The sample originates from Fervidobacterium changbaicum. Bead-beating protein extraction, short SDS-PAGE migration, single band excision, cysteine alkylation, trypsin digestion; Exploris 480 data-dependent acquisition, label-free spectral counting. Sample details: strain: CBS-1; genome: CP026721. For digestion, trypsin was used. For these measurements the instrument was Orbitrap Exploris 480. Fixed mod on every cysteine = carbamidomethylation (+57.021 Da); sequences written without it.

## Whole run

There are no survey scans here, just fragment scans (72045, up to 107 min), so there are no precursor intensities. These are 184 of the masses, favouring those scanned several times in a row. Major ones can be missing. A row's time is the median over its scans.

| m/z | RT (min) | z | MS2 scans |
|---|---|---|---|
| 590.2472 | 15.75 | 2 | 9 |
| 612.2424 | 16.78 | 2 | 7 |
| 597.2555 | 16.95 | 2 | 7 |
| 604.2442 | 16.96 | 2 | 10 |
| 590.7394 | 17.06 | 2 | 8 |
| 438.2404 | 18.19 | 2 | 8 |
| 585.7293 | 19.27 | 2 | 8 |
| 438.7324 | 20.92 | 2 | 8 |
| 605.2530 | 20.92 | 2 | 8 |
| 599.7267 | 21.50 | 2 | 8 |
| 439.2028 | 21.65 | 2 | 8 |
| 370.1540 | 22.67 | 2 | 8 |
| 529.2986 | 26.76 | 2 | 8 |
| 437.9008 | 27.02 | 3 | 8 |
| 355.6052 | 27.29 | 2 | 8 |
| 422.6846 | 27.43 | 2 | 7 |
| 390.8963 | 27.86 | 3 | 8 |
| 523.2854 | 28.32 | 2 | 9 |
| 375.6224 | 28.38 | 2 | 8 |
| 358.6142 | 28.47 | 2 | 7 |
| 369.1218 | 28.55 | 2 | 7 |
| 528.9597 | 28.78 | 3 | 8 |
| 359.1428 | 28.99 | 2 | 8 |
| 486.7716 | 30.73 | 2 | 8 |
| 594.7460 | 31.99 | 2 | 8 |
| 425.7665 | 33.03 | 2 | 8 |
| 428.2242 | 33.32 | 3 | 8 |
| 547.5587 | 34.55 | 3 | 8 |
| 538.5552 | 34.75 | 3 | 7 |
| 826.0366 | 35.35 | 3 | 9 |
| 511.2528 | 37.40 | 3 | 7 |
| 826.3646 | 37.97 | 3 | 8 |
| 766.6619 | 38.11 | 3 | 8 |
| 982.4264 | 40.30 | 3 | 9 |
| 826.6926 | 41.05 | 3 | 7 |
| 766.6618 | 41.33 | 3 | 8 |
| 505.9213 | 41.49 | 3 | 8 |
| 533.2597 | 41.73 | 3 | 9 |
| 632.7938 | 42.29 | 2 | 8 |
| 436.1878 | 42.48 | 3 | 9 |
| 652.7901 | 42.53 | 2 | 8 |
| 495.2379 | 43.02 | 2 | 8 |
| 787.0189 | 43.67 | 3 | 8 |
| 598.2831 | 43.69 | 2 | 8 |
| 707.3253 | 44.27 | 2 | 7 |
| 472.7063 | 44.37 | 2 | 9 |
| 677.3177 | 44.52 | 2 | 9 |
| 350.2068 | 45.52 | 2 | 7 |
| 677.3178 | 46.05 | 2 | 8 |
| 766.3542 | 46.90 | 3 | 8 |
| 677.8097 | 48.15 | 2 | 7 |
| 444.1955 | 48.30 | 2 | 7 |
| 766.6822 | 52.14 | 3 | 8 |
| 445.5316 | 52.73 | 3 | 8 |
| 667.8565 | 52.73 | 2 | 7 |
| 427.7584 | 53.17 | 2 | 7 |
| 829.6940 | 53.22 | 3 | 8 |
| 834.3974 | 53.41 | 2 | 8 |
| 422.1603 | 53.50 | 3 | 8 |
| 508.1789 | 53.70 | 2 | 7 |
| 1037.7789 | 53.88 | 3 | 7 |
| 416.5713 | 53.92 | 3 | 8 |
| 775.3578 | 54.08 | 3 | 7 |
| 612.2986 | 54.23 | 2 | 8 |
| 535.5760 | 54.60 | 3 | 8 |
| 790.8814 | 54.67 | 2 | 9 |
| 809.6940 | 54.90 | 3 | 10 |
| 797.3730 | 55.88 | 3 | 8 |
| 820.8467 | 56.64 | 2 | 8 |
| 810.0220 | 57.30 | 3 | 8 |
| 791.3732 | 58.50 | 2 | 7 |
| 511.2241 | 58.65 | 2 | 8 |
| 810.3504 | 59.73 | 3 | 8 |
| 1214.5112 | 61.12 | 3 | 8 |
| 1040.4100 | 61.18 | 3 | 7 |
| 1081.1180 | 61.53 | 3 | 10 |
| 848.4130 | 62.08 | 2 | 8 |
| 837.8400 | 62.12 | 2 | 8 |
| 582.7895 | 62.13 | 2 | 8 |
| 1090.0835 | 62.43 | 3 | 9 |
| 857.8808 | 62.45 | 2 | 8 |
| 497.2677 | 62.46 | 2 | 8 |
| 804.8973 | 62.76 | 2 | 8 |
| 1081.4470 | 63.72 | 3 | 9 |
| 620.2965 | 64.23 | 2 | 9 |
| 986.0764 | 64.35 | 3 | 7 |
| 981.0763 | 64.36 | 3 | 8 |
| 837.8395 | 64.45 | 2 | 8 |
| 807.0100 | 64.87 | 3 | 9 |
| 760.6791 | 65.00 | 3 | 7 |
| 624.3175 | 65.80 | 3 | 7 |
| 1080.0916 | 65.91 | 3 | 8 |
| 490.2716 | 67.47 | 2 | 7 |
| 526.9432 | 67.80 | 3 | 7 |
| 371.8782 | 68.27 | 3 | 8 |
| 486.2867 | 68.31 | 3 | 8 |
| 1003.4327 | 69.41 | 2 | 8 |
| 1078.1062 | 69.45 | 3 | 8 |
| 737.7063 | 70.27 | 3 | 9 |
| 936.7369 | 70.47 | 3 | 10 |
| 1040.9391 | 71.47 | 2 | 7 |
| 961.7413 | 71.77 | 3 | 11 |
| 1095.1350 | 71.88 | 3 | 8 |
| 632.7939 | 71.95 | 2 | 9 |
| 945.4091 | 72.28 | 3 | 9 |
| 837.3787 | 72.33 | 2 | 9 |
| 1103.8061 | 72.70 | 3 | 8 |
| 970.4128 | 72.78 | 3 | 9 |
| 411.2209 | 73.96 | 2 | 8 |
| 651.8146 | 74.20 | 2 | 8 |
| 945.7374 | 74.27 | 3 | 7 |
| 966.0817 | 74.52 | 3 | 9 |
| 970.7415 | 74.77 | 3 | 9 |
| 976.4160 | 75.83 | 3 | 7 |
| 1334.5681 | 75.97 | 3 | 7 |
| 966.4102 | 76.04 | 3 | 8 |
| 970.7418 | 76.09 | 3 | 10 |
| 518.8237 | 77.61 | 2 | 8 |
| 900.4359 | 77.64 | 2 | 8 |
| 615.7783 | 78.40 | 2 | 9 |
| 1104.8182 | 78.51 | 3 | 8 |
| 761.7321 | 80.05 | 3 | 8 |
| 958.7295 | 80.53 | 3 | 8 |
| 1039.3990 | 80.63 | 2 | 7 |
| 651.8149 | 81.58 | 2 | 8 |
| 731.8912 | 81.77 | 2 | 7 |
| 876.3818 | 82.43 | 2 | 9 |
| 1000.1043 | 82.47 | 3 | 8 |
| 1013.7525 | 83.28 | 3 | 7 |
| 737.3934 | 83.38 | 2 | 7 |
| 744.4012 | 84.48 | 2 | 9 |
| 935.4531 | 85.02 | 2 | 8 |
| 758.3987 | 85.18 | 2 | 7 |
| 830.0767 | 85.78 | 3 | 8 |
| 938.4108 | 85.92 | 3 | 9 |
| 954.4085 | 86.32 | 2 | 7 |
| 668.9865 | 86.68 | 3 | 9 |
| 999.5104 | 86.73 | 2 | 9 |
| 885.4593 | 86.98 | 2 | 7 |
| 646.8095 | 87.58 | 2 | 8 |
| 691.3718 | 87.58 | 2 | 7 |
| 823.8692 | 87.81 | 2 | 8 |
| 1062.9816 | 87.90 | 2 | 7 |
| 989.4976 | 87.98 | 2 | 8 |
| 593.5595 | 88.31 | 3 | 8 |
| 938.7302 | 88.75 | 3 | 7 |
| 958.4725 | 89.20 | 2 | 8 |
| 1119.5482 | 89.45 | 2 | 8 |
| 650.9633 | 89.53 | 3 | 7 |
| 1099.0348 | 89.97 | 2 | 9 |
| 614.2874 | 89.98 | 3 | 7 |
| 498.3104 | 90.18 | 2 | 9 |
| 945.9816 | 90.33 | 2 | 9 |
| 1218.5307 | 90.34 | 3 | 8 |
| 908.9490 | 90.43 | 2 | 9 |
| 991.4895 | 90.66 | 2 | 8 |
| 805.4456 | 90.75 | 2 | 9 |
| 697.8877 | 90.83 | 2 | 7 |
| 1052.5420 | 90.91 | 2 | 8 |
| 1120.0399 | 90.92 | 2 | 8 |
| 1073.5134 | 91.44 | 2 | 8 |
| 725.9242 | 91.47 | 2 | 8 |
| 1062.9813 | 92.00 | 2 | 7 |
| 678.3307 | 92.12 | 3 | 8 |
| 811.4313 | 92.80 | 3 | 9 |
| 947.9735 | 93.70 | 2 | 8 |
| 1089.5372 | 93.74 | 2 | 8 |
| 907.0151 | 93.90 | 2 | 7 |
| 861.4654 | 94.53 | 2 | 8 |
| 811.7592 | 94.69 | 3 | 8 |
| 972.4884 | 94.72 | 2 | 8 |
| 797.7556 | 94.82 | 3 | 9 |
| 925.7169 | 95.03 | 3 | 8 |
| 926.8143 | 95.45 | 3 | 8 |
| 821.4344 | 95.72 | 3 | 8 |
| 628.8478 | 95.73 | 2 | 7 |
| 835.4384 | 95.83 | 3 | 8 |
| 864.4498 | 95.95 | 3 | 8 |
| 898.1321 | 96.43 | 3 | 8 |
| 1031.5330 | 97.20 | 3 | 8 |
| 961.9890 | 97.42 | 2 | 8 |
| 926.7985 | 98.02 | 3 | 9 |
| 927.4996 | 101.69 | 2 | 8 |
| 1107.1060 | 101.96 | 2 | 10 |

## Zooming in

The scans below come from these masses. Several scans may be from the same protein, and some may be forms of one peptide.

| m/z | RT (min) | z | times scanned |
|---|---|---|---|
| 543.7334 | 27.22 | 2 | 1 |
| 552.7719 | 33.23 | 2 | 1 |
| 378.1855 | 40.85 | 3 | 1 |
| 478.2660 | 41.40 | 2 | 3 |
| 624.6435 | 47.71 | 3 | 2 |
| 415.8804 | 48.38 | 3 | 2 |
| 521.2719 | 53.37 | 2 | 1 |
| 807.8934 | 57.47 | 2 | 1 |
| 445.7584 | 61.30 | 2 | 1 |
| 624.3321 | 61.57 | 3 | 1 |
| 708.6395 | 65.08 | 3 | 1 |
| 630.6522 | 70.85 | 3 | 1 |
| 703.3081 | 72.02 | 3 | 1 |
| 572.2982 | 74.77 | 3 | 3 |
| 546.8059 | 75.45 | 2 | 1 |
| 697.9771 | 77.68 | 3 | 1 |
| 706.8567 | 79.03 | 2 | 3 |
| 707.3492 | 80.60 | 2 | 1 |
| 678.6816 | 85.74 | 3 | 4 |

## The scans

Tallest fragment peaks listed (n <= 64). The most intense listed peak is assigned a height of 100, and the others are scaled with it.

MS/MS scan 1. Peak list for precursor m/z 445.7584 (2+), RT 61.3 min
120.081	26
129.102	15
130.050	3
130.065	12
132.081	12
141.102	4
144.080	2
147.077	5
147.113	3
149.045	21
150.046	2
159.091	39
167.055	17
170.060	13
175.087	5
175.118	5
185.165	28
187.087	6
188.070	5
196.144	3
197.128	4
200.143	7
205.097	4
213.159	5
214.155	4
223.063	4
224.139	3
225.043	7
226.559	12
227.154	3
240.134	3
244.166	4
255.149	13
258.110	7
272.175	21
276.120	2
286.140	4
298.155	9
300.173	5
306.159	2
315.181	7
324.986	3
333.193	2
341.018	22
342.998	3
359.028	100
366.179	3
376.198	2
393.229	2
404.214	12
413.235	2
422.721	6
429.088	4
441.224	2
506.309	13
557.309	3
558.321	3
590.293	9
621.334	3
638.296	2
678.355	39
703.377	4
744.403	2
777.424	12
Peptide: IVGDIFAR
Confidence: 99%
Close rivals: -
Peak identities: 120.081 = imm F | 175.118 = y1+ | 185.165 = a2+ | 213.159 = b2+ | 286.140 = int. GDI | 376.198 = y3-NH3+ | 506.309 = y4+ | 621.334 = y5+ | 678.355 = y6+ | 777.424 = y7+

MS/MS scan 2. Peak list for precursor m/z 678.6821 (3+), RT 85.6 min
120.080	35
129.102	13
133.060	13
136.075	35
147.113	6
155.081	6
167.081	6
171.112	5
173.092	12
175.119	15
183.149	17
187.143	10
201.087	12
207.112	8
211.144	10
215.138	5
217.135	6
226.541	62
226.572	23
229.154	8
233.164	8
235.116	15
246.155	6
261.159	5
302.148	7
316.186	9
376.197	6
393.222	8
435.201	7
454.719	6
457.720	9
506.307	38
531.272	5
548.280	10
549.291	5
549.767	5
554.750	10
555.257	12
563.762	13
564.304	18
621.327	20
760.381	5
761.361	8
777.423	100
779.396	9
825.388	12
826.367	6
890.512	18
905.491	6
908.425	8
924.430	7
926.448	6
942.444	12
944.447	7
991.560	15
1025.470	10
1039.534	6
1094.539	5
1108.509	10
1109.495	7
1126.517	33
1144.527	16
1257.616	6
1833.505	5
Relative to scan 1, the neutral mass is about 1143.52 Da heavier. Shared peaks include that scan's y1+, y4+, y5+ and y7+.
Peptide: AEPHIGSSYTTIVGDIFAR
Confidence: 99%
Close rivals: -
Peak identities: 120.080 = imm F | 136.075 = imm Y | 171.112 = int. IG | 173.092 = a2+ | 175.119 = y1+ | 187.143 = int. TI-CO | 201.087 = b2+ | 215.138 = int. TI | 233.164 = int. IF-CO | 246.155 = y2+ | 261.159 = int. IF | 316.186 = int. TTI | 376.197 = y3-NH3+ | 393.222 = y3+ | 435.201 = b4+ | 506.307 = y4+ | 548.280 = b5+ | 563.762 = b11-H2O++ | 621.327 = y5+ | 761.361 = b8-H2O+ | 777.423 = y7+ | 890.512 = y8+ | 924.430 = b9-H2O+ | 942.444 = b9+ | 991.560 = y9+ | 1025.470 = b10-H2O+ | 1126.517 = b11-H2O+ | 1144.527 = b11+ | 1257.616 = b12+

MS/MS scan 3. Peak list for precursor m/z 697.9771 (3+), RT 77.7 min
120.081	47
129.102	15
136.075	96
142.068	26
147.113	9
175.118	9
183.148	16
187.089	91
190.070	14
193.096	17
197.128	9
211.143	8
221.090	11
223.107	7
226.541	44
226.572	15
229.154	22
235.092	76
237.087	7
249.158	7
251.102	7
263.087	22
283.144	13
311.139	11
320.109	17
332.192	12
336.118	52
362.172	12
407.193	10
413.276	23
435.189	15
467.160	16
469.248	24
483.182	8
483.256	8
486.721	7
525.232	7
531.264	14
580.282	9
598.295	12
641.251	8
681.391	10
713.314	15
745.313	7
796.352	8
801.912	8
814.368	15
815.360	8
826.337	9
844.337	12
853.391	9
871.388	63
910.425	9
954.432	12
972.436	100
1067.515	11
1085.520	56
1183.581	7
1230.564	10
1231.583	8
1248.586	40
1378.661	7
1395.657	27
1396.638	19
Peptide: MMGYDVFYLTGTDEHGQK
Confidence: 99%
Close rivals: -
Peak identities: 120.081 = imm F | 129.102 = y1-H2O+ | 136.075 = imm Y | 147.113 = y1+ | 193.096 = int. GY-CO | 221.090 = int. GY | 235.092 = a2+ | 263.087 = b2+ | 283.144 = int. FY-CO | 311.139 = int. FY | 320.109 = b3+ | 332.192 = y3+ | 336.118 = int. GYD | 362.172 = int. DVF | 435.189 = int. GYDV | 467.160 = int. MGYD | 469.248 = y4+ | 483.182 = int. TDEH | 486.721 = y9++ | 525.232 = int. YDVF | 580.282 = y5-H2O+ | 598.295 = y5+ | 713.314 = y6+ | 796.352 = y7-H2O+ | 814.368 = y7+ | 826.337 = b7-H2O+ | 844.337 = b7+ | 871.388 = y8+ | 954.432 = y9-H2O+ | 972.436 = y9+ | 1067.515 = y10-H2O+ | 1085.520 = y10+ | 1230.564 = y11-H2O+ | 1248.586 = y11+ | 1395.657 = y12+

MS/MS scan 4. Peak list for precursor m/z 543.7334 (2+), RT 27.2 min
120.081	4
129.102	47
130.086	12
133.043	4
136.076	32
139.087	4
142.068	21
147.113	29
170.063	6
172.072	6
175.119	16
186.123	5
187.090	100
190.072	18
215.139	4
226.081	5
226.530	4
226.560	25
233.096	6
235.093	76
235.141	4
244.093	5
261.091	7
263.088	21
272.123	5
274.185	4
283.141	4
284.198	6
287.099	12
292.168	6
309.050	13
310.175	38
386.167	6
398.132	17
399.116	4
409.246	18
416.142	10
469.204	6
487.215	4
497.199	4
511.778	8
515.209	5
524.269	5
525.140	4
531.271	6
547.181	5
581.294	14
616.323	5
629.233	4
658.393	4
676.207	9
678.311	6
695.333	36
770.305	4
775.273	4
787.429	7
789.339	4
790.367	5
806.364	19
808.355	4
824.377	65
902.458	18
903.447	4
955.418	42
Peptide: MMENGDVYK
Confidence: 99%
Close rivals: -
Peak identities: 129.102 = y1-H2O+ | 130.086 = y1-NH3+ | 136.076 = imm Y | 147.113 = y1+ | 172.072 = int. NG | 226.081 = int. EN-H2O | 233.096 = int. ME-CO | 235.093 = a2+ | 244.093 = int. EN | 261.091 = int. ME | 263.088 = b2+ | 272.123 = int. GDV | 287.099 = int. NGD | 292.168 = y2-H2O+ | 310.175 = y2+ | 386.167 = int. NGDV | 409.246 = y3+ | 416.142 = int. ENGD | 469.204 = y8-H2O++ | 524.269 = y4+ | 581.294 = y5+ | 678.311 = y6-NH3+ | 695.333 = y6+ | 806.364 = y7-H2O+ | 824.377 = y7+ | 955.418 = y8+

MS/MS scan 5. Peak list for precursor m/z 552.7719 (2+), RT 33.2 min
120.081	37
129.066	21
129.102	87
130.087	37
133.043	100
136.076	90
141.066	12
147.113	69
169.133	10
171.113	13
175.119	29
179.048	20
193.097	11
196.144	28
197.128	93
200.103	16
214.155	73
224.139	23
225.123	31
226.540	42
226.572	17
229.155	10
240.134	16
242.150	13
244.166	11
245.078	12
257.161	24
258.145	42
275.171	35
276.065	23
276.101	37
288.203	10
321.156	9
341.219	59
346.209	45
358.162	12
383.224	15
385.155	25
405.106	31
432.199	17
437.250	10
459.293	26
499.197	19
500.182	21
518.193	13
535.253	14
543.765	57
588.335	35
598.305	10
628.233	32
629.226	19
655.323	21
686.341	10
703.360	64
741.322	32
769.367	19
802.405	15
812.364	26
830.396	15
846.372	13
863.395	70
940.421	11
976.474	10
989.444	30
Peptide: QLCDELAQK
Confidence: 99%
Close rivals: -
Peak identities: 129.102 = y1-H2O+ | 130.087 = y1-NH3+ | 133.043 = imm C(cam) | 147.113 = y1+ | 200.103 = int. AQ | 214.155 = a2+ | 224.139 = b2-H2O+ | 225.123 = b2-NH3+ | 242.150 = b2+ | 245.078 = int. DE | 257.161 = y2-H2O+ | 258.145 = y2-NH3+ | 275.171 = y2+ | 276.065 = int. CD | 346.209 = y3+ | 358.162 = int. DEL | 385.155 = b3-NH3+ | 405.106 = int. CDE | 432.199 = y7++ | 459.293 = y4+ | 499.197 = b4-H2O+ | 500.182 = b4-NH3+ | 518.193 = int. LCDE | 543.765 = prec-H2O++ | 588.335 = y5+ | 629.226 = b5-NH3+ | 686.341 = y6-NH3+ | 703.360 = y6+ | 741.322 = b6-H2O+ | 812.364 = b7-H2O+ | 846.372 = y7-NH3+ | 863.395 = y7+ | 940.421 = b8-H2O+ | 976.474 = y8+

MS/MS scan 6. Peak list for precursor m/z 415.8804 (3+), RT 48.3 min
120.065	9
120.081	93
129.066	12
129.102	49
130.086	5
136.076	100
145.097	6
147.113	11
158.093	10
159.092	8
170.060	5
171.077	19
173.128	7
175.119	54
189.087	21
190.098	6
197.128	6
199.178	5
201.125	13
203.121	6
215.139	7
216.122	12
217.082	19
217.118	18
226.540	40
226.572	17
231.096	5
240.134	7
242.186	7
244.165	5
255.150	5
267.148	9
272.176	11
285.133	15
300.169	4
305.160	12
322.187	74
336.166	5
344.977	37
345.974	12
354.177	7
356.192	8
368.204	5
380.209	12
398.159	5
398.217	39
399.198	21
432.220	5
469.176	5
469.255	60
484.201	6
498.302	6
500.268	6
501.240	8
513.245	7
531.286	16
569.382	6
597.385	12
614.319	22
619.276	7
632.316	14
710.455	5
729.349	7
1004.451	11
Peptide: IKEENYFFR
Confidence: 99%
Close rivals: -
Peak identities: 120.081 = imm F | 136.076 = imm Y | 158.093 = y1-NH3+ | 175.119 = y1+ | 242.186 = b2+ | 305.160 = y2-NH3+ | 322.187 = y2+ | 469.255 = y3+ | 500.268 = b4+ | 614.319 = b5+ | 632.316 = y4+ | 1004.451 = y7+

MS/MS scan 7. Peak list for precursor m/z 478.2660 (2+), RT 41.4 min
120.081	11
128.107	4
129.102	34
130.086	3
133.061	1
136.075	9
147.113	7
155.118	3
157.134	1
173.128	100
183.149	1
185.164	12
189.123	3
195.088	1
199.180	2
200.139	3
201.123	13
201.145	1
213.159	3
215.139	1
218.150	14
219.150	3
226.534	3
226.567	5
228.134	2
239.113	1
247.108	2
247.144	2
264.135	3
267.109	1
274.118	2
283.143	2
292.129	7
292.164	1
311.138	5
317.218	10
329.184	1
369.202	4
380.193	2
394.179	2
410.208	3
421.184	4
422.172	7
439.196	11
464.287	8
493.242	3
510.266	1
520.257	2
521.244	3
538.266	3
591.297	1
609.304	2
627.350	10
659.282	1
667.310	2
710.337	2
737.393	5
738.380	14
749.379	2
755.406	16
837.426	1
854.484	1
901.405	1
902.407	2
Peptide: TVQYFVAK
Confidence: 99%
Close rivals: -
Peak identities: 120.081 = imm F | 129.102 = y1-H2O+ | 130.086 = y1-NH3+ | 136.075 = imm Y | 147.113 = y1+ | 173.128 = a2+ | 200.139 = y2-H2O+ | 201.123 = b2+ | 218.150 = y2+ | 219.150 = int. FV-CO | 228.134 = int. VQ | 247.144 = int. FV | 264.135 = int. QY-CO | 283.143 = int. YF-CO | 292.129 = int. QY | 311.138 = int. YF | 317.218 = y3+ | 329.184 = b3+ | 410.208 = int. YFV | 439.196 = int. QYF | 464.287 = y4+ | 538.266 = int. VQYF | 627.350 = y5+ | 738.380 = b6+ | 755.406 = y6+ | 854.484 = y7+

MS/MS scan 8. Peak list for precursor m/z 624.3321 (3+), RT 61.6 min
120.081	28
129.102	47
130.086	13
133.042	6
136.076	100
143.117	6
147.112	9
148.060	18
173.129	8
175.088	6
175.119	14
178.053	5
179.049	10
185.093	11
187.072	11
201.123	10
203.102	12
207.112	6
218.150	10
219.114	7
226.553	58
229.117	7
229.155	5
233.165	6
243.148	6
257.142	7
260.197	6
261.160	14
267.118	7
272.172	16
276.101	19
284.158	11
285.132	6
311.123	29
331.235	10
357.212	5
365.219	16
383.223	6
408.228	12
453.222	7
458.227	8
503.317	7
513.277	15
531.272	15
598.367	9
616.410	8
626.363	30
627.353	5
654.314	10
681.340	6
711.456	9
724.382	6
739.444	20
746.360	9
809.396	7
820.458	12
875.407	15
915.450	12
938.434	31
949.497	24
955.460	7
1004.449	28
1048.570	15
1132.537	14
Peptide: REVQLIKEENYFFR
Confidence: 98%
Close rivals: -
Peak identities: 120.081 = imm F | 136.076 = imm Y | 175.119 = y1+ | 257.142 = b4++ | 513.277 = b4+ | 598.367 = a5+ | 626.363 = b5+ | 739.444 = b6+ | 746.360 = y5+ | 875.407 = y6+ | 1004.449 = y7+ | 1132.537 = y8+

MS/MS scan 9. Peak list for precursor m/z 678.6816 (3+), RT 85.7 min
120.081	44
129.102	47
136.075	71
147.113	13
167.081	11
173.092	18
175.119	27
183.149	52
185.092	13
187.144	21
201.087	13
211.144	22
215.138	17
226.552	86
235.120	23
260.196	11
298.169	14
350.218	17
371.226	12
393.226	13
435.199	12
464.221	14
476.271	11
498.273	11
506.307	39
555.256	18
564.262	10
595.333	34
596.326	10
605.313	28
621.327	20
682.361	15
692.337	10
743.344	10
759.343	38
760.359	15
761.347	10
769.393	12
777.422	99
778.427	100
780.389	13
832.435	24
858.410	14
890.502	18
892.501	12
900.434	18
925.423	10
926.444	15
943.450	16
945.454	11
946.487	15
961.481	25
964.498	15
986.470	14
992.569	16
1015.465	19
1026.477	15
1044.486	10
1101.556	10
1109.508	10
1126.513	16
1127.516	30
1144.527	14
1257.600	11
Same precursor as scan 2 and at about the same time. The peaks in common include that scan's b11+, b12+, y1+, y3+, y4+, y5+, y7+ and y8+.
Peptide: AEPHIGSSYTTIVGDIFAR
Confidence: 99%
Close rivals: -
Peak identities: 120.081 = imm F | 136.075 = imm Y | 173.092 = a2+ | 175.119 = y1+ | 201.087 = b2+ | 371.226 = int. TIVG | 393.226 = y3+ | 435.199 = b4+ | 506.307 = y4+ | 605.313 = b6+ | 621.327 = y5+ | 692.337 = b7+ | 761.347 = b8-H2O+ | 777.422 = y7+ | 778.427 = y7+ M+1 | 890.502 = y8+ | 1126.513 = b11-H2O+ | 1144.527 = b11+ | 1257.600 = b12+

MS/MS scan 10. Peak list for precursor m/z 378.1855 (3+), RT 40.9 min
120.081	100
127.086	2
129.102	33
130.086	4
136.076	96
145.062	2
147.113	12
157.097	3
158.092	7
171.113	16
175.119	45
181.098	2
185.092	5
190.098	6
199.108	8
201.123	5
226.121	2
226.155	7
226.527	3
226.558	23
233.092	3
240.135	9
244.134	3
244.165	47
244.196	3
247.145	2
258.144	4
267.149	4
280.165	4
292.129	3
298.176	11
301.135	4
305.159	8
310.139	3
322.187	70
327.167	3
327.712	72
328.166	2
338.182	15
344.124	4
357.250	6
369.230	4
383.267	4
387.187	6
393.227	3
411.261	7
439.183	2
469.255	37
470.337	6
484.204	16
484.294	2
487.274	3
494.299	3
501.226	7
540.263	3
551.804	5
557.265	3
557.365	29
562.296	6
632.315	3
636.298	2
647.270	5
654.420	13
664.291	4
Against scan 6, the neutral mass is about 113.08 Da lighter. The peaks in common include that scan's y1+, y2+, y3+ and y4+. Shifted by that mass: scan 6's b4+ to 387.187 (b3+ here), b5+ to 501.226 (b4+ here).
Peptide: KEENYFFR
Confidence: 99%
Close rivals: -
Peak identities: 120.081 = imm F | 136.076 = imm Y | 158.092 = y1-NH3+ | 175.119 = y1+ | 185.092 = b3-H2O++ | 240.135 = b2-H2O+ | 258.144 = b2+ | 305.159 = y2-NH3+ | 322.187 = y2+ | 387.187 = b3+ | 469.255 = y3+ | 484.204 = b4-NH3+ | 501.226 = b4+ | 632.315 = y4+ | 636.298 = a5+ | 647.270 = b5-NH3+ | 664.291 = b5+

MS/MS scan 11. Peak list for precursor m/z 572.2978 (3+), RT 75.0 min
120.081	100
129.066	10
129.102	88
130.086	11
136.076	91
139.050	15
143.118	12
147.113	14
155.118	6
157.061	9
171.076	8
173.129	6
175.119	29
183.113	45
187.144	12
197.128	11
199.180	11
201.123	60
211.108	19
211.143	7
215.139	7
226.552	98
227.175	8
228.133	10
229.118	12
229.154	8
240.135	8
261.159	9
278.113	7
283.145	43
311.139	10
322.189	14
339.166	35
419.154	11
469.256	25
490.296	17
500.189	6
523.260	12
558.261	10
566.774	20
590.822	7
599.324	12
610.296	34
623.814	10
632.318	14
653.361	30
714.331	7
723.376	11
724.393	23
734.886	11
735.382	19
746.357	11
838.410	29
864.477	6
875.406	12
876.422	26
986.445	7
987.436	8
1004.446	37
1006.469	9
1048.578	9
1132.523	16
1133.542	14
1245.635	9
Relative to scan 8, this peptide measures about 156.10 Da lighter. Recurring here: that scan's y1+, y5+, y6+, y7+ and y8+.
Peptide: EVQLIKEENYFFR
Confidence: 99%
Close rivals: -
Peak identities: 120.081 = imm F | 136.076 = imm Y | 175.119 = y1+ | 199.180 = int. LI-CO | 201.123 = a2+ | 211.108 = b2-H2O+ | 227.175 = int. LI | 228.133 = int. VQ | 229.118 = b2+ | 278.113 = int. NY | 283.145 = int. YF-CO | 311.139 = int. YF | 322.189 = y2+ | 339.166 = b3-H2O+ | 469.256 = y3+ | 558.261 = y8-NH3++ | 566.774 = y8++ | 623.814 = b10++ | 632.318 = y4+ | 734.886 = y11-H2O++ | 735.382 = y11-NH3++ | 746.357 = y5+ | 875.406 = y6+ | 986.445 = y7-H2O+ | 987.436 = y7-NH3+ | 1004.446 = y7+ | 1132.523 = y8+ | 1245.635 = y9+

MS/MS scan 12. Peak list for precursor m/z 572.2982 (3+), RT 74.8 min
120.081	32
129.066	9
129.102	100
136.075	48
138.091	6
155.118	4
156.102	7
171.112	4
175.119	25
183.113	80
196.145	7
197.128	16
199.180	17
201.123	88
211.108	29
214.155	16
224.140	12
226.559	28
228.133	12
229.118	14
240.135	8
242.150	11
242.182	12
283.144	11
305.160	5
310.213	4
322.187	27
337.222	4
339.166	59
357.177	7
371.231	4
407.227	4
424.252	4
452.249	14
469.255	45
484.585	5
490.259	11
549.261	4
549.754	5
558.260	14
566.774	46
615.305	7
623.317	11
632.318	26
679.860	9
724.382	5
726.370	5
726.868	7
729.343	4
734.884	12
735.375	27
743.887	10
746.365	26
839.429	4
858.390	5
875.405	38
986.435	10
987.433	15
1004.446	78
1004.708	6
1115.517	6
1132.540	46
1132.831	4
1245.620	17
Same precursor as scan 11 and at about the same time. The peaks in common include scan 11's y3+, y4+, y5+, y6+, y7+, y8+, y8++ and y9+.
Peptide: EVQLIKEENYFFR
Confidence: 99%
Close rivals: -
Peak identities: 120.081 = imm F | 136.075 = imm Y | 175.119 = y1+ | 201.123 = a2+ | 211.108 = b2-H2O+ | 214.155 = int. QL-CO | 228.133 = int. VQ | 229.118 = b2+ | 242.150 = int. QL | 305.160 = y2-NH3+ | 322.187 = y2+ | 339.166 = b3-H2O+ | 357.177 = b3+ | 371.231 = int. IKE | 452.249 = b4-H2O+ | 469.255 = y3+ | 558.260 = y8-NH3++ | 566.774 = y8++ | 615.305 = b10-NH3++ | 623.317 = y9++ | 632.318 = y4+ | 679.860 = y10++ | 734.884 = y11-H2O++ | 735.375 = y11-NH3++ | 743.887 = y11++ | 746.365 = y5+ | 875.405 = y6+ | 986.435 = y7-H2O+ | 1004.446 = y7+ | 1115.517 = y8-NH3+ | 1132.540 = y8+ | 1245.620 = y9+

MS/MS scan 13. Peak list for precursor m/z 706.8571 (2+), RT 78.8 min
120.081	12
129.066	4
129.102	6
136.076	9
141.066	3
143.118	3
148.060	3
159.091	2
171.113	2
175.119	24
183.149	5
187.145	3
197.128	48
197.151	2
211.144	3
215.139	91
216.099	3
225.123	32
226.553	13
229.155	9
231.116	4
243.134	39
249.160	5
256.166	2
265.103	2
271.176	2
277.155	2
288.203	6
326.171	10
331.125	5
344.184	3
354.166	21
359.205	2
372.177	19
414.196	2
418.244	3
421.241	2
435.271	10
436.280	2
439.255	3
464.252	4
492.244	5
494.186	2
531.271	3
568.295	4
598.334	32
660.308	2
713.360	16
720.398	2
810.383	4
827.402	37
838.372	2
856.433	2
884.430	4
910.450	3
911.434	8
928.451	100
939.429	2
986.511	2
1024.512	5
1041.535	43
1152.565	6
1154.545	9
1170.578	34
Peptide: ELEITNDYFIR
Confidence: 99%
Close rivals: -
Peak identities: 120.081 = imm F | 136.076 = imm Y | 175.119 = y1+ | 215.139 = a2+ | 216.099 = int. TN | 225.123 = b2-H2O+ | 243.134 = b2+ | 271.176 = y2-NH3+ | 288.203 = y2+ | 331.125 = int. TND | 344.184 = a3+ | 354.166 = b3-H2O+ | 372.177 = b3+ | 418.244 = y3-NH3+ | 435.271 = y3+ | 494.186 = int. TNDY | 568.295 = b5-H2O+ | 598.334 = y4+ | 713.360 = y5+ | 810.383 = y6-NH3+ | 827.402 = y6+ | 928.451 = y7+ | 1024.512 = y8-NH3+ | 1041.535 = y8+ | 1152.565 = y9-H2O+ | 1170.578 = y9+

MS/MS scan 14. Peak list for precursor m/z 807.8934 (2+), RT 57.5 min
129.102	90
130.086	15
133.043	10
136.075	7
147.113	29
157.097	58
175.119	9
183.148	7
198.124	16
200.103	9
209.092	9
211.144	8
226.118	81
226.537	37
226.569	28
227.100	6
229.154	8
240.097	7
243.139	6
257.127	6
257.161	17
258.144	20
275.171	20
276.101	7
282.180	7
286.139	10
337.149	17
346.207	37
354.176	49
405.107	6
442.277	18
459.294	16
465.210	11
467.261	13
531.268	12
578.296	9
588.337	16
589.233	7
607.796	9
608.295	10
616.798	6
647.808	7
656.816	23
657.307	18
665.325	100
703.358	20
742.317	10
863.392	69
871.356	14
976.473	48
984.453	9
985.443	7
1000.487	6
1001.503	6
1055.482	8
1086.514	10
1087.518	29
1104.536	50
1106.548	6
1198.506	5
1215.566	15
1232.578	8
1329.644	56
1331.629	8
Against scan 5, the neutral mass is about 510.24 Da heavier. The peaks in common include that scan's y1+, y2+, y3+, y4+, y5+, y6+, y7+ and y8+.
Peptide: GVEPQQLCDELAQK
Confidence: 99%
Close rivals: -
Peak identities: 129.102 = a2+ | 130.086 = y1-NH3+ | 133.043 = imm C(cam) | 147.113 = y1+ | 157.097 = b2+ | 198.124 = int. PQ-CO | 200.103 = int. AQ | 209.092 = int. EP-H2O | 226.118 = int. PQ | 227.100 = int. EP | 257.161 = y2-H2O+ | 258.144 = a3+ | 275.171 = y2+ | 286.139 = b3+ | 346.207 = y3+ | 354.176 = int. PQQ | 405.107 = int. CDE | 459.294 = y4+ | 467.261 = int. PQQL | 588.337 = y5+ | 607.796 = y10-H2O++ | 608.295 = y10-H2O++ M+1 | 616.798 = y10++ | 656.816 = y11-NH3++ | 665.325 = y11++ | 703.358 = y6+ | 742.317 = int. PQQLCD | 863.392 = y7+ | 976.473 = y8+ | 1086.514 = y9-H2O+ | 1087.518 = y9-NH3+ | 1104.536 = y9+ | 1215.566 = y10-NH3+ | 1232.578 = y10+ | 1329.644 = y11+

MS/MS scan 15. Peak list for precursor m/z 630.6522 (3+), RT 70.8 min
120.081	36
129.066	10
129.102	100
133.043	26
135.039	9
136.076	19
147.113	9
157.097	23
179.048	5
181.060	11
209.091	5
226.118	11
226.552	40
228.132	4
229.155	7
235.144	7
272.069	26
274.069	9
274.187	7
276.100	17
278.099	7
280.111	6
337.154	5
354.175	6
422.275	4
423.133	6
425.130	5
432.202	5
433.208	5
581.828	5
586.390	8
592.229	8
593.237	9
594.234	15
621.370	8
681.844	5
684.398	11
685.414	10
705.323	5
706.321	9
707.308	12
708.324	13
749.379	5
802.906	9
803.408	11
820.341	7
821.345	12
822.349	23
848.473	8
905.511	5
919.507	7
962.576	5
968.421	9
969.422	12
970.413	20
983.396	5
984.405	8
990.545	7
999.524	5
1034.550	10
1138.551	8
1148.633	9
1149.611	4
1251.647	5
Compared with scan 14, the neutral mass is about 275.16 Da heavier. Shared peaks include scan 14's b2+ and y1+. Moved by the same mass, divided by the ion's charge: scan 14's y3+ to 621.370 (y5+ here), y7+ to 1138.551 (y9+ here), y8+ to 1251.647 (y10+ here), y11++ to 802.906 (y13++ here).
Peptide: GVEPQQLCDELAQKFK
Confidence: 90%
Close rivals: -
Peak identities: 120.081 = imm F | 129.102 = a2+ | 133.043 = imm C(cam) | 147.113 = y1+ | 157.097 = b2+ | 354.175 = int. PQQ | 422.275 = y3+ | 621.370 = y5+ | 681.844 = y11-NH3++ | 802.906 = y13++ | 803.408 = y13++ M+1 | 1138.551 = y9+ | 1251.647 = y10+

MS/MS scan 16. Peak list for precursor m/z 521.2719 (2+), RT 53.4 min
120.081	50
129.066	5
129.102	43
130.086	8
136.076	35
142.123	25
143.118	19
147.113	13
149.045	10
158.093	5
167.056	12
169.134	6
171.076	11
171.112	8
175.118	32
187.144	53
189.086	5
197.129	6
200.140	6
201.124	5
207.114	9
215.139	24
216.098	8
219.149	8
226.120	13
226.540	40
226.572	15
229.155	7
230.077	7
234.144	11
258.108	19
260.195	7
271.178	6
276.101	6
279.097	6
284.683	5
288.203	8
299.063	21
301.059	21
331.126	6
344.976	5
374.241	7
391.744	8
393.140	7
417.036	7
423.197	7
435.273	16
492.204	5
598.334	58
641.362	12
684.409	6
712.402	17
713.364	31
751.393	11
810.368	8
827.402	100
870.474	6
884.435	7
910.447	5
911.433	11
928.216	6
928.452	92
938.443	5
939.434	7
Against scan 13, this peptide measures about 371.17 Da lighter. The peaks in common include that scan's y1+, y2+, y3+, y4+, y5+, y6+ and y7+.
Peptide: ITNDYFIR
Confidence: 99%
Close rivals: -
Peak identities: 120.081 = imm F | 136.076 = imm Y | 158.093 = y1-NH3+ | 175.118 = y1+ | 187.144 = a2+ | 197.129 = b2-H2O+ | 215.139 = b2+ | 216.098 = int. TN | 230.077 = int. ND | 271.178 = y2-NH3+ | 279.097 = int. DY | 288.203 = y2+ | 331.126 = int. TND | 393.140 = int. NDY | 435.273 = y3+ | 598.334 = y4+ | 713.364 = y5+ | 810.368 = y6-NH3+ | 827.402 = y6+ | 910.447 = y7-H2O+ | 911.433 = y7-NH3+ | 928.452 = y7+

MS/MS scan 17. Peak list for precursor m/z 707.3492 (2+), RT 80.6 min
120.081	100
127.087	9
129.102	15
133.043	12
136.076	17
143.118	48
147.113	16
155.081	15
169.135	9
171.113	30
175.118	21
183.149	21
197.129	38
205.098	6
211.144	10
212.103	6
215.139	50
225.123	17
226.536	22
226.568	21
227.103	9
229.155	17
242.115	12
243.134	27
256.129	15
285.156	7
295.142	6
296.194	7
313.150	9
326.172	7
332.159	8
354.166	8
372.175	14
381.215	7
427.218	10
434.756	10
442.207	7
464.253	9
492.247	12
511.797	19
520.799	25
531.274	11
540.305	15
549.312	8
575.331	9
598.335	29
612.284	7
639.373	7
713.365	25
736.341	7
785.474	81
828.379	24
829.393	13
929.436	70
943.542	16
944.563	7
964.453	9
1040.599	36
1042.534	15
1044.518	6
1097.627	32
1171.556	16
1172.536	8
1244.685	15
Relative to scan 13, this peptide measures about 0.98 Da heavier. Shared peaks include scan 13's b2+, b3+, y1+, y4+ and y5+. Moved by the same mass: that scan's y6+ to 828.379, y7+ to 929.436, y8+ to 1042.534, y9+ to 1171.556.
Peptide: ELEITN(deam)DYFIR
Confidence: 99%
Close rivals: -
Peak identities: 120.081 = imm F | 136.076 = imm Y | 175.118 = y1+ | 215.139 = a2+ | 225.123 = b2-H2O+ | 243.134 = b2+ | 354.166 = b3-H2O+ | 372.175 = b3+ | 598.335 = y4+ | 713.365 = y5+ | 828.379 = y6+ | 929.436 = y7+ | 1042.534 = y8+ | 1171.556 = y9+

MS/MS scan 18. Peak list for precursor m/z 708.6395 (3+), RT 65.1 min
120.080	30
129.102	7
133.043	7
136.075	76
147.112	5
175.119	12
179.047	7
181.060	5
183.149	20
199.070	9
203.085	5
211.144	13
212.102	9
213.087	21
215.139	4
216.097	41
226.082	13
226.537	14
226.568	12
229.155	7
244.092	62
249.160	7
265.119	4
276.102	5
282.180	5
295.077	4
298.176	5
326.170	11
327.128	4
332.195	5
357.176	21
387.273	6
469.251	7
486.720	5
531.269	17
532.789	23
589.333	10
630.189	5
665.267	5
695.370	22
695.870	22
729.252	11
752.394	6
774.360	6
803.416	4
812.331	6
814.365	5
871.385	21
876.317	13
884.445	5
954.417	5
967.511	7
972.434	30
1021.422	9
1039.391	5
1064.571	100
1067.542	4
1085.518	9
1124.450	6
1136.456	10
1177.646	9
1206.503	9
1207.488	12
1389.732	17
Compared with scan 3, the neutral mass is about 31.99 Da heavier. The peaks in common include scan 3's y1+, y3+, y4+, y7+, y8+, y9+, y9++ and y10+. Moved by the same mass: scan 3's b2+ to 295.077, b7+ to 876.317.
Peptide: M(ox)M(ox)GYDVFYLTGTDEHGQK
Confidence: 99%
Close rivals: -
Peak identities: 120.080 = imm F | 129.102 = y1-H2O+ | 136.075 = imm Y | 147.112 = y1+ | 295.077 = b2+ | 332.195 = y3+ | 469.251 = y4+ | 486.720 = y9++ | 630.189 = b5+ | 729.252 = b6+ | 814.365 = y7+ | 871.385 = y8+ | 876.317 = b7+ | 954.417 = y9-H2O+ | 972.434 = y9+ | 1039.391 = b8+ | 1085.518 = y10+

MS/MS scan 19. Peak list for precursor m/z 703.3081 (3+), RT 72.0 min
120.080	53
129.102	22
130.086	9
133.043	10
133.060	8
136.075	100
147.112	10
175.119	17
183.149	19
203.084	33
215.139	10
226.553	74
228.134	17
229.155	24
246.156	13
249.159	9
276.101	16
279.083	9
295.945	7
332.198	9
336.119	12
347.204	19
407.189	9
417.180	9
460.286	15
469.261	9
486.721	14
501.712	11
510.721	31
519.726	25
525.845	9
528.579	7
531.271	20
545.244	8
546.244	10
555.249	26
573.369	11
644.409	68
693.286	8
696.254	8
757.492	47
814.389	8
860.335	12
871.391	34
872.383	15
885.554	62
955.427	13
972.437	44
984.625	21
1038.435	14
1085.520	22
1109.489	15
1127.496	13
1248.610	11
Compared with scan 18, this peptide measures about 15.99 Da lighter. Recurring here: that scan's y1+, y3+, y4+, y8+, y9+, y9++ and y10+. Moved by the same mass: that scan's b2+ to 279.083, b7+ to 860.335.
Peptide: MM(ox)GYDVFYLTGTDEHGQK
Confidence: 50%
Close rivals: M(ox)MGYDVFYLTGTDEHGQK 35%
Peak identities (top candidate): 120.080 = imm F | 129.102 = y1-H2O+ | 130.086 = y1-NH3+ | 136.075 = imm Y | 147.112 = y1+ | 279.083 = b2+ | 332.198 = y3+ | 336.119 = int. GYD | 469.261 = y4+ | 486.721 = y9++ | 860.335 = b7+ | 871.391 = y8+ | 955.427 = y9-NH3+ | 972.437 = y9+ | 1085.520 = y10+ | 1248.610 = y11+

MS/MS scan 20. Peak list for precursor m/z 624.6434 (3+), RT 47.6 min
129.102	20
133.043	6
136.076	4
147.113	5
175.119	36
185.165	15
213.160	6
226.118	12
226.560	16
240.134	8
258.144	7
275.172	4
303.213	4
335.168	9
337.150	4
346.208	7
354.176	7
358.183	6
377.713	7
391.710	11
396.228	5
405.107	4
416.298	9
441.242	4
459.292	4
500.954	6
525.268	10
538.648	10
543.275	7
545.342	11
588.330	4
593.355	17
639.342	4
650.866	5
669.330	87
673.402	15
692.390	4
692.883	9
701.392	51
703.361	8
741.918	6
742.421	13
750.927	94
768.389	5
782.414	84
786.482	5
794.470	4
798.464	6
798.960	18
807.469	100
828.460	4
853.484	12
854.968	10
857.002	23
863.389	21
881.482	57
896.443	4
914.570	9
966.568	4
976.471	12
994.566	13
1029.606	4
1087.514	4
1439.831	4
Relative to scan 14, this peptide measures about 257.14 Da heavier. Recurring here: that scan's y1+, y2+, y3+, y4+, y5+, y6+, y7+ and y8+. Moved by the same mass: that scan's b3+ to 543.275 (b5+ here).
Peptide: EKGVEPQQLCDELAQK
Confidence: 90%
Close rivals: -
Peak identities: 129.102 = y1-H2O+ | 133.043 = imm C(cam) | 147.113 = y1+ | 240.134 = b2-H2O+ | 258.144 = b2+ | 275.172 = y2+ | 346.208 = y3+ | 396.228 = b4-H2O+ | 459.292 = y4+ | 525.268 = b5-H2O+ | 543.275 = b5+ | 588.330 = y5+ | 703.361 = y6+ | 768.389 = b7+ | 863.389 = y7+ | 896.443 = b8+ | 976.471 = y8+ | 1087.514 = y9-NH3+

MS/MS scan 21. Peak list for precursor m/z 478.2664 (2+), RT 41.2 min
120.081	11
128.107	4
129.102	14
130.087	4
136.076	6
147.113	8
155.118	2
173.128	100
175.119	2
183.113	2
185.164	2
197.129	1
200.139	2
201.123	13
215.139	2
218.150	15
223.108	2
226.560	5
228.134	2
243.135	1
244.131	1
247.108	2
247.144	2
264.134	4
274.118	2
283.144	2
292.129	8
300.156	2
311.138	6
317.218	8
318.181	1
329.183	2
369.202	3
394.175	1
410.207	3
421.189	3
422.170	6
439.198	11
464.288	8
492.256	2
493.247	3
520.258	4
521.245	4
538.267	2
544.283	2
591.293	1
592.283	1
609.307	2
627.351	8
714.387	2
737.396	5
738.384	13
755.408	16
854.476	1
The same precursor as scan 7 and at about the same time. Recurring here: that scan's b6+, y1+, y2+, y3+, y4+, y5+, y6+ and y7+.
Peptide: TVQYFVAK
Confidence: 99%
Close rivals: -
Peak identities: 120.081 = imm F | 129.102 = y1-H2O+ | 130.087 = y1-NH3+ | 136.076 = imm Y | 147.113 = y1+ | 173.128 = a2+ | 183.113 = b2-H2O+ | 200.139 = y2-H2O+ | 201.123 = b2+ | 218.150 = y2+ | 228.134 = int. VQ | 247.144 = int. FV | 264.134 = int. QY-CO | 283.144 = int. YF-CO | 292.129 = int. QY | 311.138 = int. YF | 317.218 = y3+ | 318.181 = int. FVA | 329.183 = b3+ | 410.207 = int. YFV | 439.198 = int. QYF | 464.288 = y4+ | 538.267 = int. VQYF | 627.351 = y5+ | 738.384 = b6+ | 755.408 = y6+ | 854.476 = y7+

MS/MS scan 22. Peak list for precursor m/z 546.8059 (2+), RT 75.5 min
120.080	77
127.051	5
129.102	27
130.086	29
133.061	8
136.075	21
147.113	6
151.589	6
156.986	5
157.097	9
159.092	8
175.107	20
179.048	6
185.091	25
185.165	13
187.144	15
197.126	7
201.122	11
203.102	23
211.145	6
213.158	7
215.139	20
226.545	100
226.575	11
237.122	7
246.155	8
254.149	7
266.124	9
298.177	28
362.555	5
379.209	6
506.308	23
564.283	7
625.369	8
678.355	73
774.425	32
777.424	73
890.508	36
Against scan 1, the neutral mass is about 202.09 Da heavier. Recurring here: scan 1's y4+, y6+ and y7+.
Peptide: TTIVGDIFAR
Confidence: 99%
Close rivals: -
Peak identities: 120.080 = imm F | 129.102 = int. VG-CO | 157.097 = int. VG | 175.107 = a2+ | 185.091 = b2-H2O+ | 185.165 = int. IV-CO | 187.144 = int. TI-CO | 197.126 = int. TI-H2O | 203.102 = b2+ | 213.158 = int. IV | 215.139 = int. TI | 246.155 = y2+ | 298.177 = b3-H2O+ | 506.308 = y4+ | 678.355 = y6+ | 777.424 = y7+ | 890.508 = y8+

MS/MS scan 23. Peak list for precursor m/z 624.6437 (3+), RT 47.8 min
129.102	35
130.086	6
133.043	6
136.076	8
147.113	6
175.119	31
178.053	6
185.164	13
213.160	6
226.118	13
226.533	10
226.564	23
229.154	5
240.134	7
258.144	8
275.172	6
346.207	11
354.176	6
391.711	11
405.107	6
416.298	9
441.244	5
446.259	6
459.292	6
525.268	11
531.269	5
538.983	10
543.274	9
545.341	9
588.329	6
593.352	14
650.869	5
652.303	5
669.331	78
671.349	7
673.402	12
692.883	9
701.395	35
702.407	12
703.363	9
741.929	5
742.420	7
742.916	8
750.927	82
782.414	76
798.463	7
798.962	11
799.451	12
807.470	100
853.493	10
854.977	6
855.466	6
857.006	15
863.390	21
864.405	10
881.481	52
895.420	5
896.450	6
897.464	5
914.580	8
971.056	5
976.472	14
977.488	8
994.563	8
Same precursor as scan 20 and at about the same time. Shared peaks include scan 20's y1+, y2+, y3+, y4+, y5+, y6+, y7+ and y8+.
Peptide: EKGVEPQQLCDELAQK
Confidence: 90%
Close rivals: -
Peak identities: 129.102 = y1-H2O+ | 130.086 = y1-NH3+ | 133.043 = imm C(cam) | 147.113 = y1+ | 240.134 = b2-H2O+ | 258.144 = b2+ | 275.172 = y2+ | 346.207 = y3+ | 459.292 = y4+ | 525.268 = b5-H2O+ | 543.274 = b5+ | 588.329 = y5+ | 703.363 = y6+ | 863.390 = y7+ | 896.450 = b8+ | 976.472 = y8+

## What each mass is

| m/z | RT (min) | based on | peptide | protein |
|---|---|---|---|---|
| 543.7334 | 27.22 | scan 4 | MMENGDVYK | metG |
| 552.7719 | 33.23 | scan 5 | QLCDELAQK | metG |
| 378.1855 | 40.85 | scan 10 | KEENYFFR | metG |
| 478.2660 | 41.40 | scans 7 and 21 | TVQYFVAK | metG |
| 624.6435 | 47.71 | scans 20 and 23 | EKGVEPQQLCDELAQK | metG |
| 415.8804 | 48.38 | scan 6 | IKEENYFFR | metG |
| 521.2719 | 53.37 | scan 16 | ITNDYFIR | metG |
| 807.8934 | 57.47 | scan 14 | GVEPQQLCDELAQK | metG |
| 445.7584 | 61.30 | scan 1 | IVGDIFAR | metG |
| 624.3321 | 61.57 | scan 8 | REVQLIKEENYFFR | metG |
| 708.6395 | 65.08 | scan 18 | M(ox)M(ox)GYDVFYLTGTDEHGQK | metG |
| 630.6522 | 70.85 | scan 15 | GVEPQQLCDELAQKFK | metG |
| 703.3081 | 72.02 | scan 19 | MM(ox)GYDVFYLTGTDEHGQK (site uncertain) | metG |
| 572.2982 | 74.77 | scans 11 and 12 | EVQLIKEENYFFR | metG |
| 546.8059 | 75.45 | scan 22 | TTIVGDIFAR | metG |
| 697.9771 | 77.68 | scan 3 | MMGYDVFYLTGTDEHGQK | metG |
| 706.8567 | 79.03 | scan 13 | ELEITNDYFIR | metG |
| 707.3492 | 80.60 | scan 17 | ELEITN(deam)DYFIR | metG |
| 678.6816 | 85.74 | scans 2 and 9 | AEPHIGSSYTTIVGDIFAR | metG |

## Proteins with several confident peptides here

- Scans 1, 2, 3, 4, 5, 6, 7, 8, 9, 10, 11, 12, 13, 14, 15, 16, 17, 18, 19, 20, 21, 22 and 23: 16 peptides of Methionine--tRNA ligase (metG, A0ABX5QQR1). These scans cover residues 15-33, 37-54, 61-78, 83-93, 102-118 and 153-166 of its 655 residues.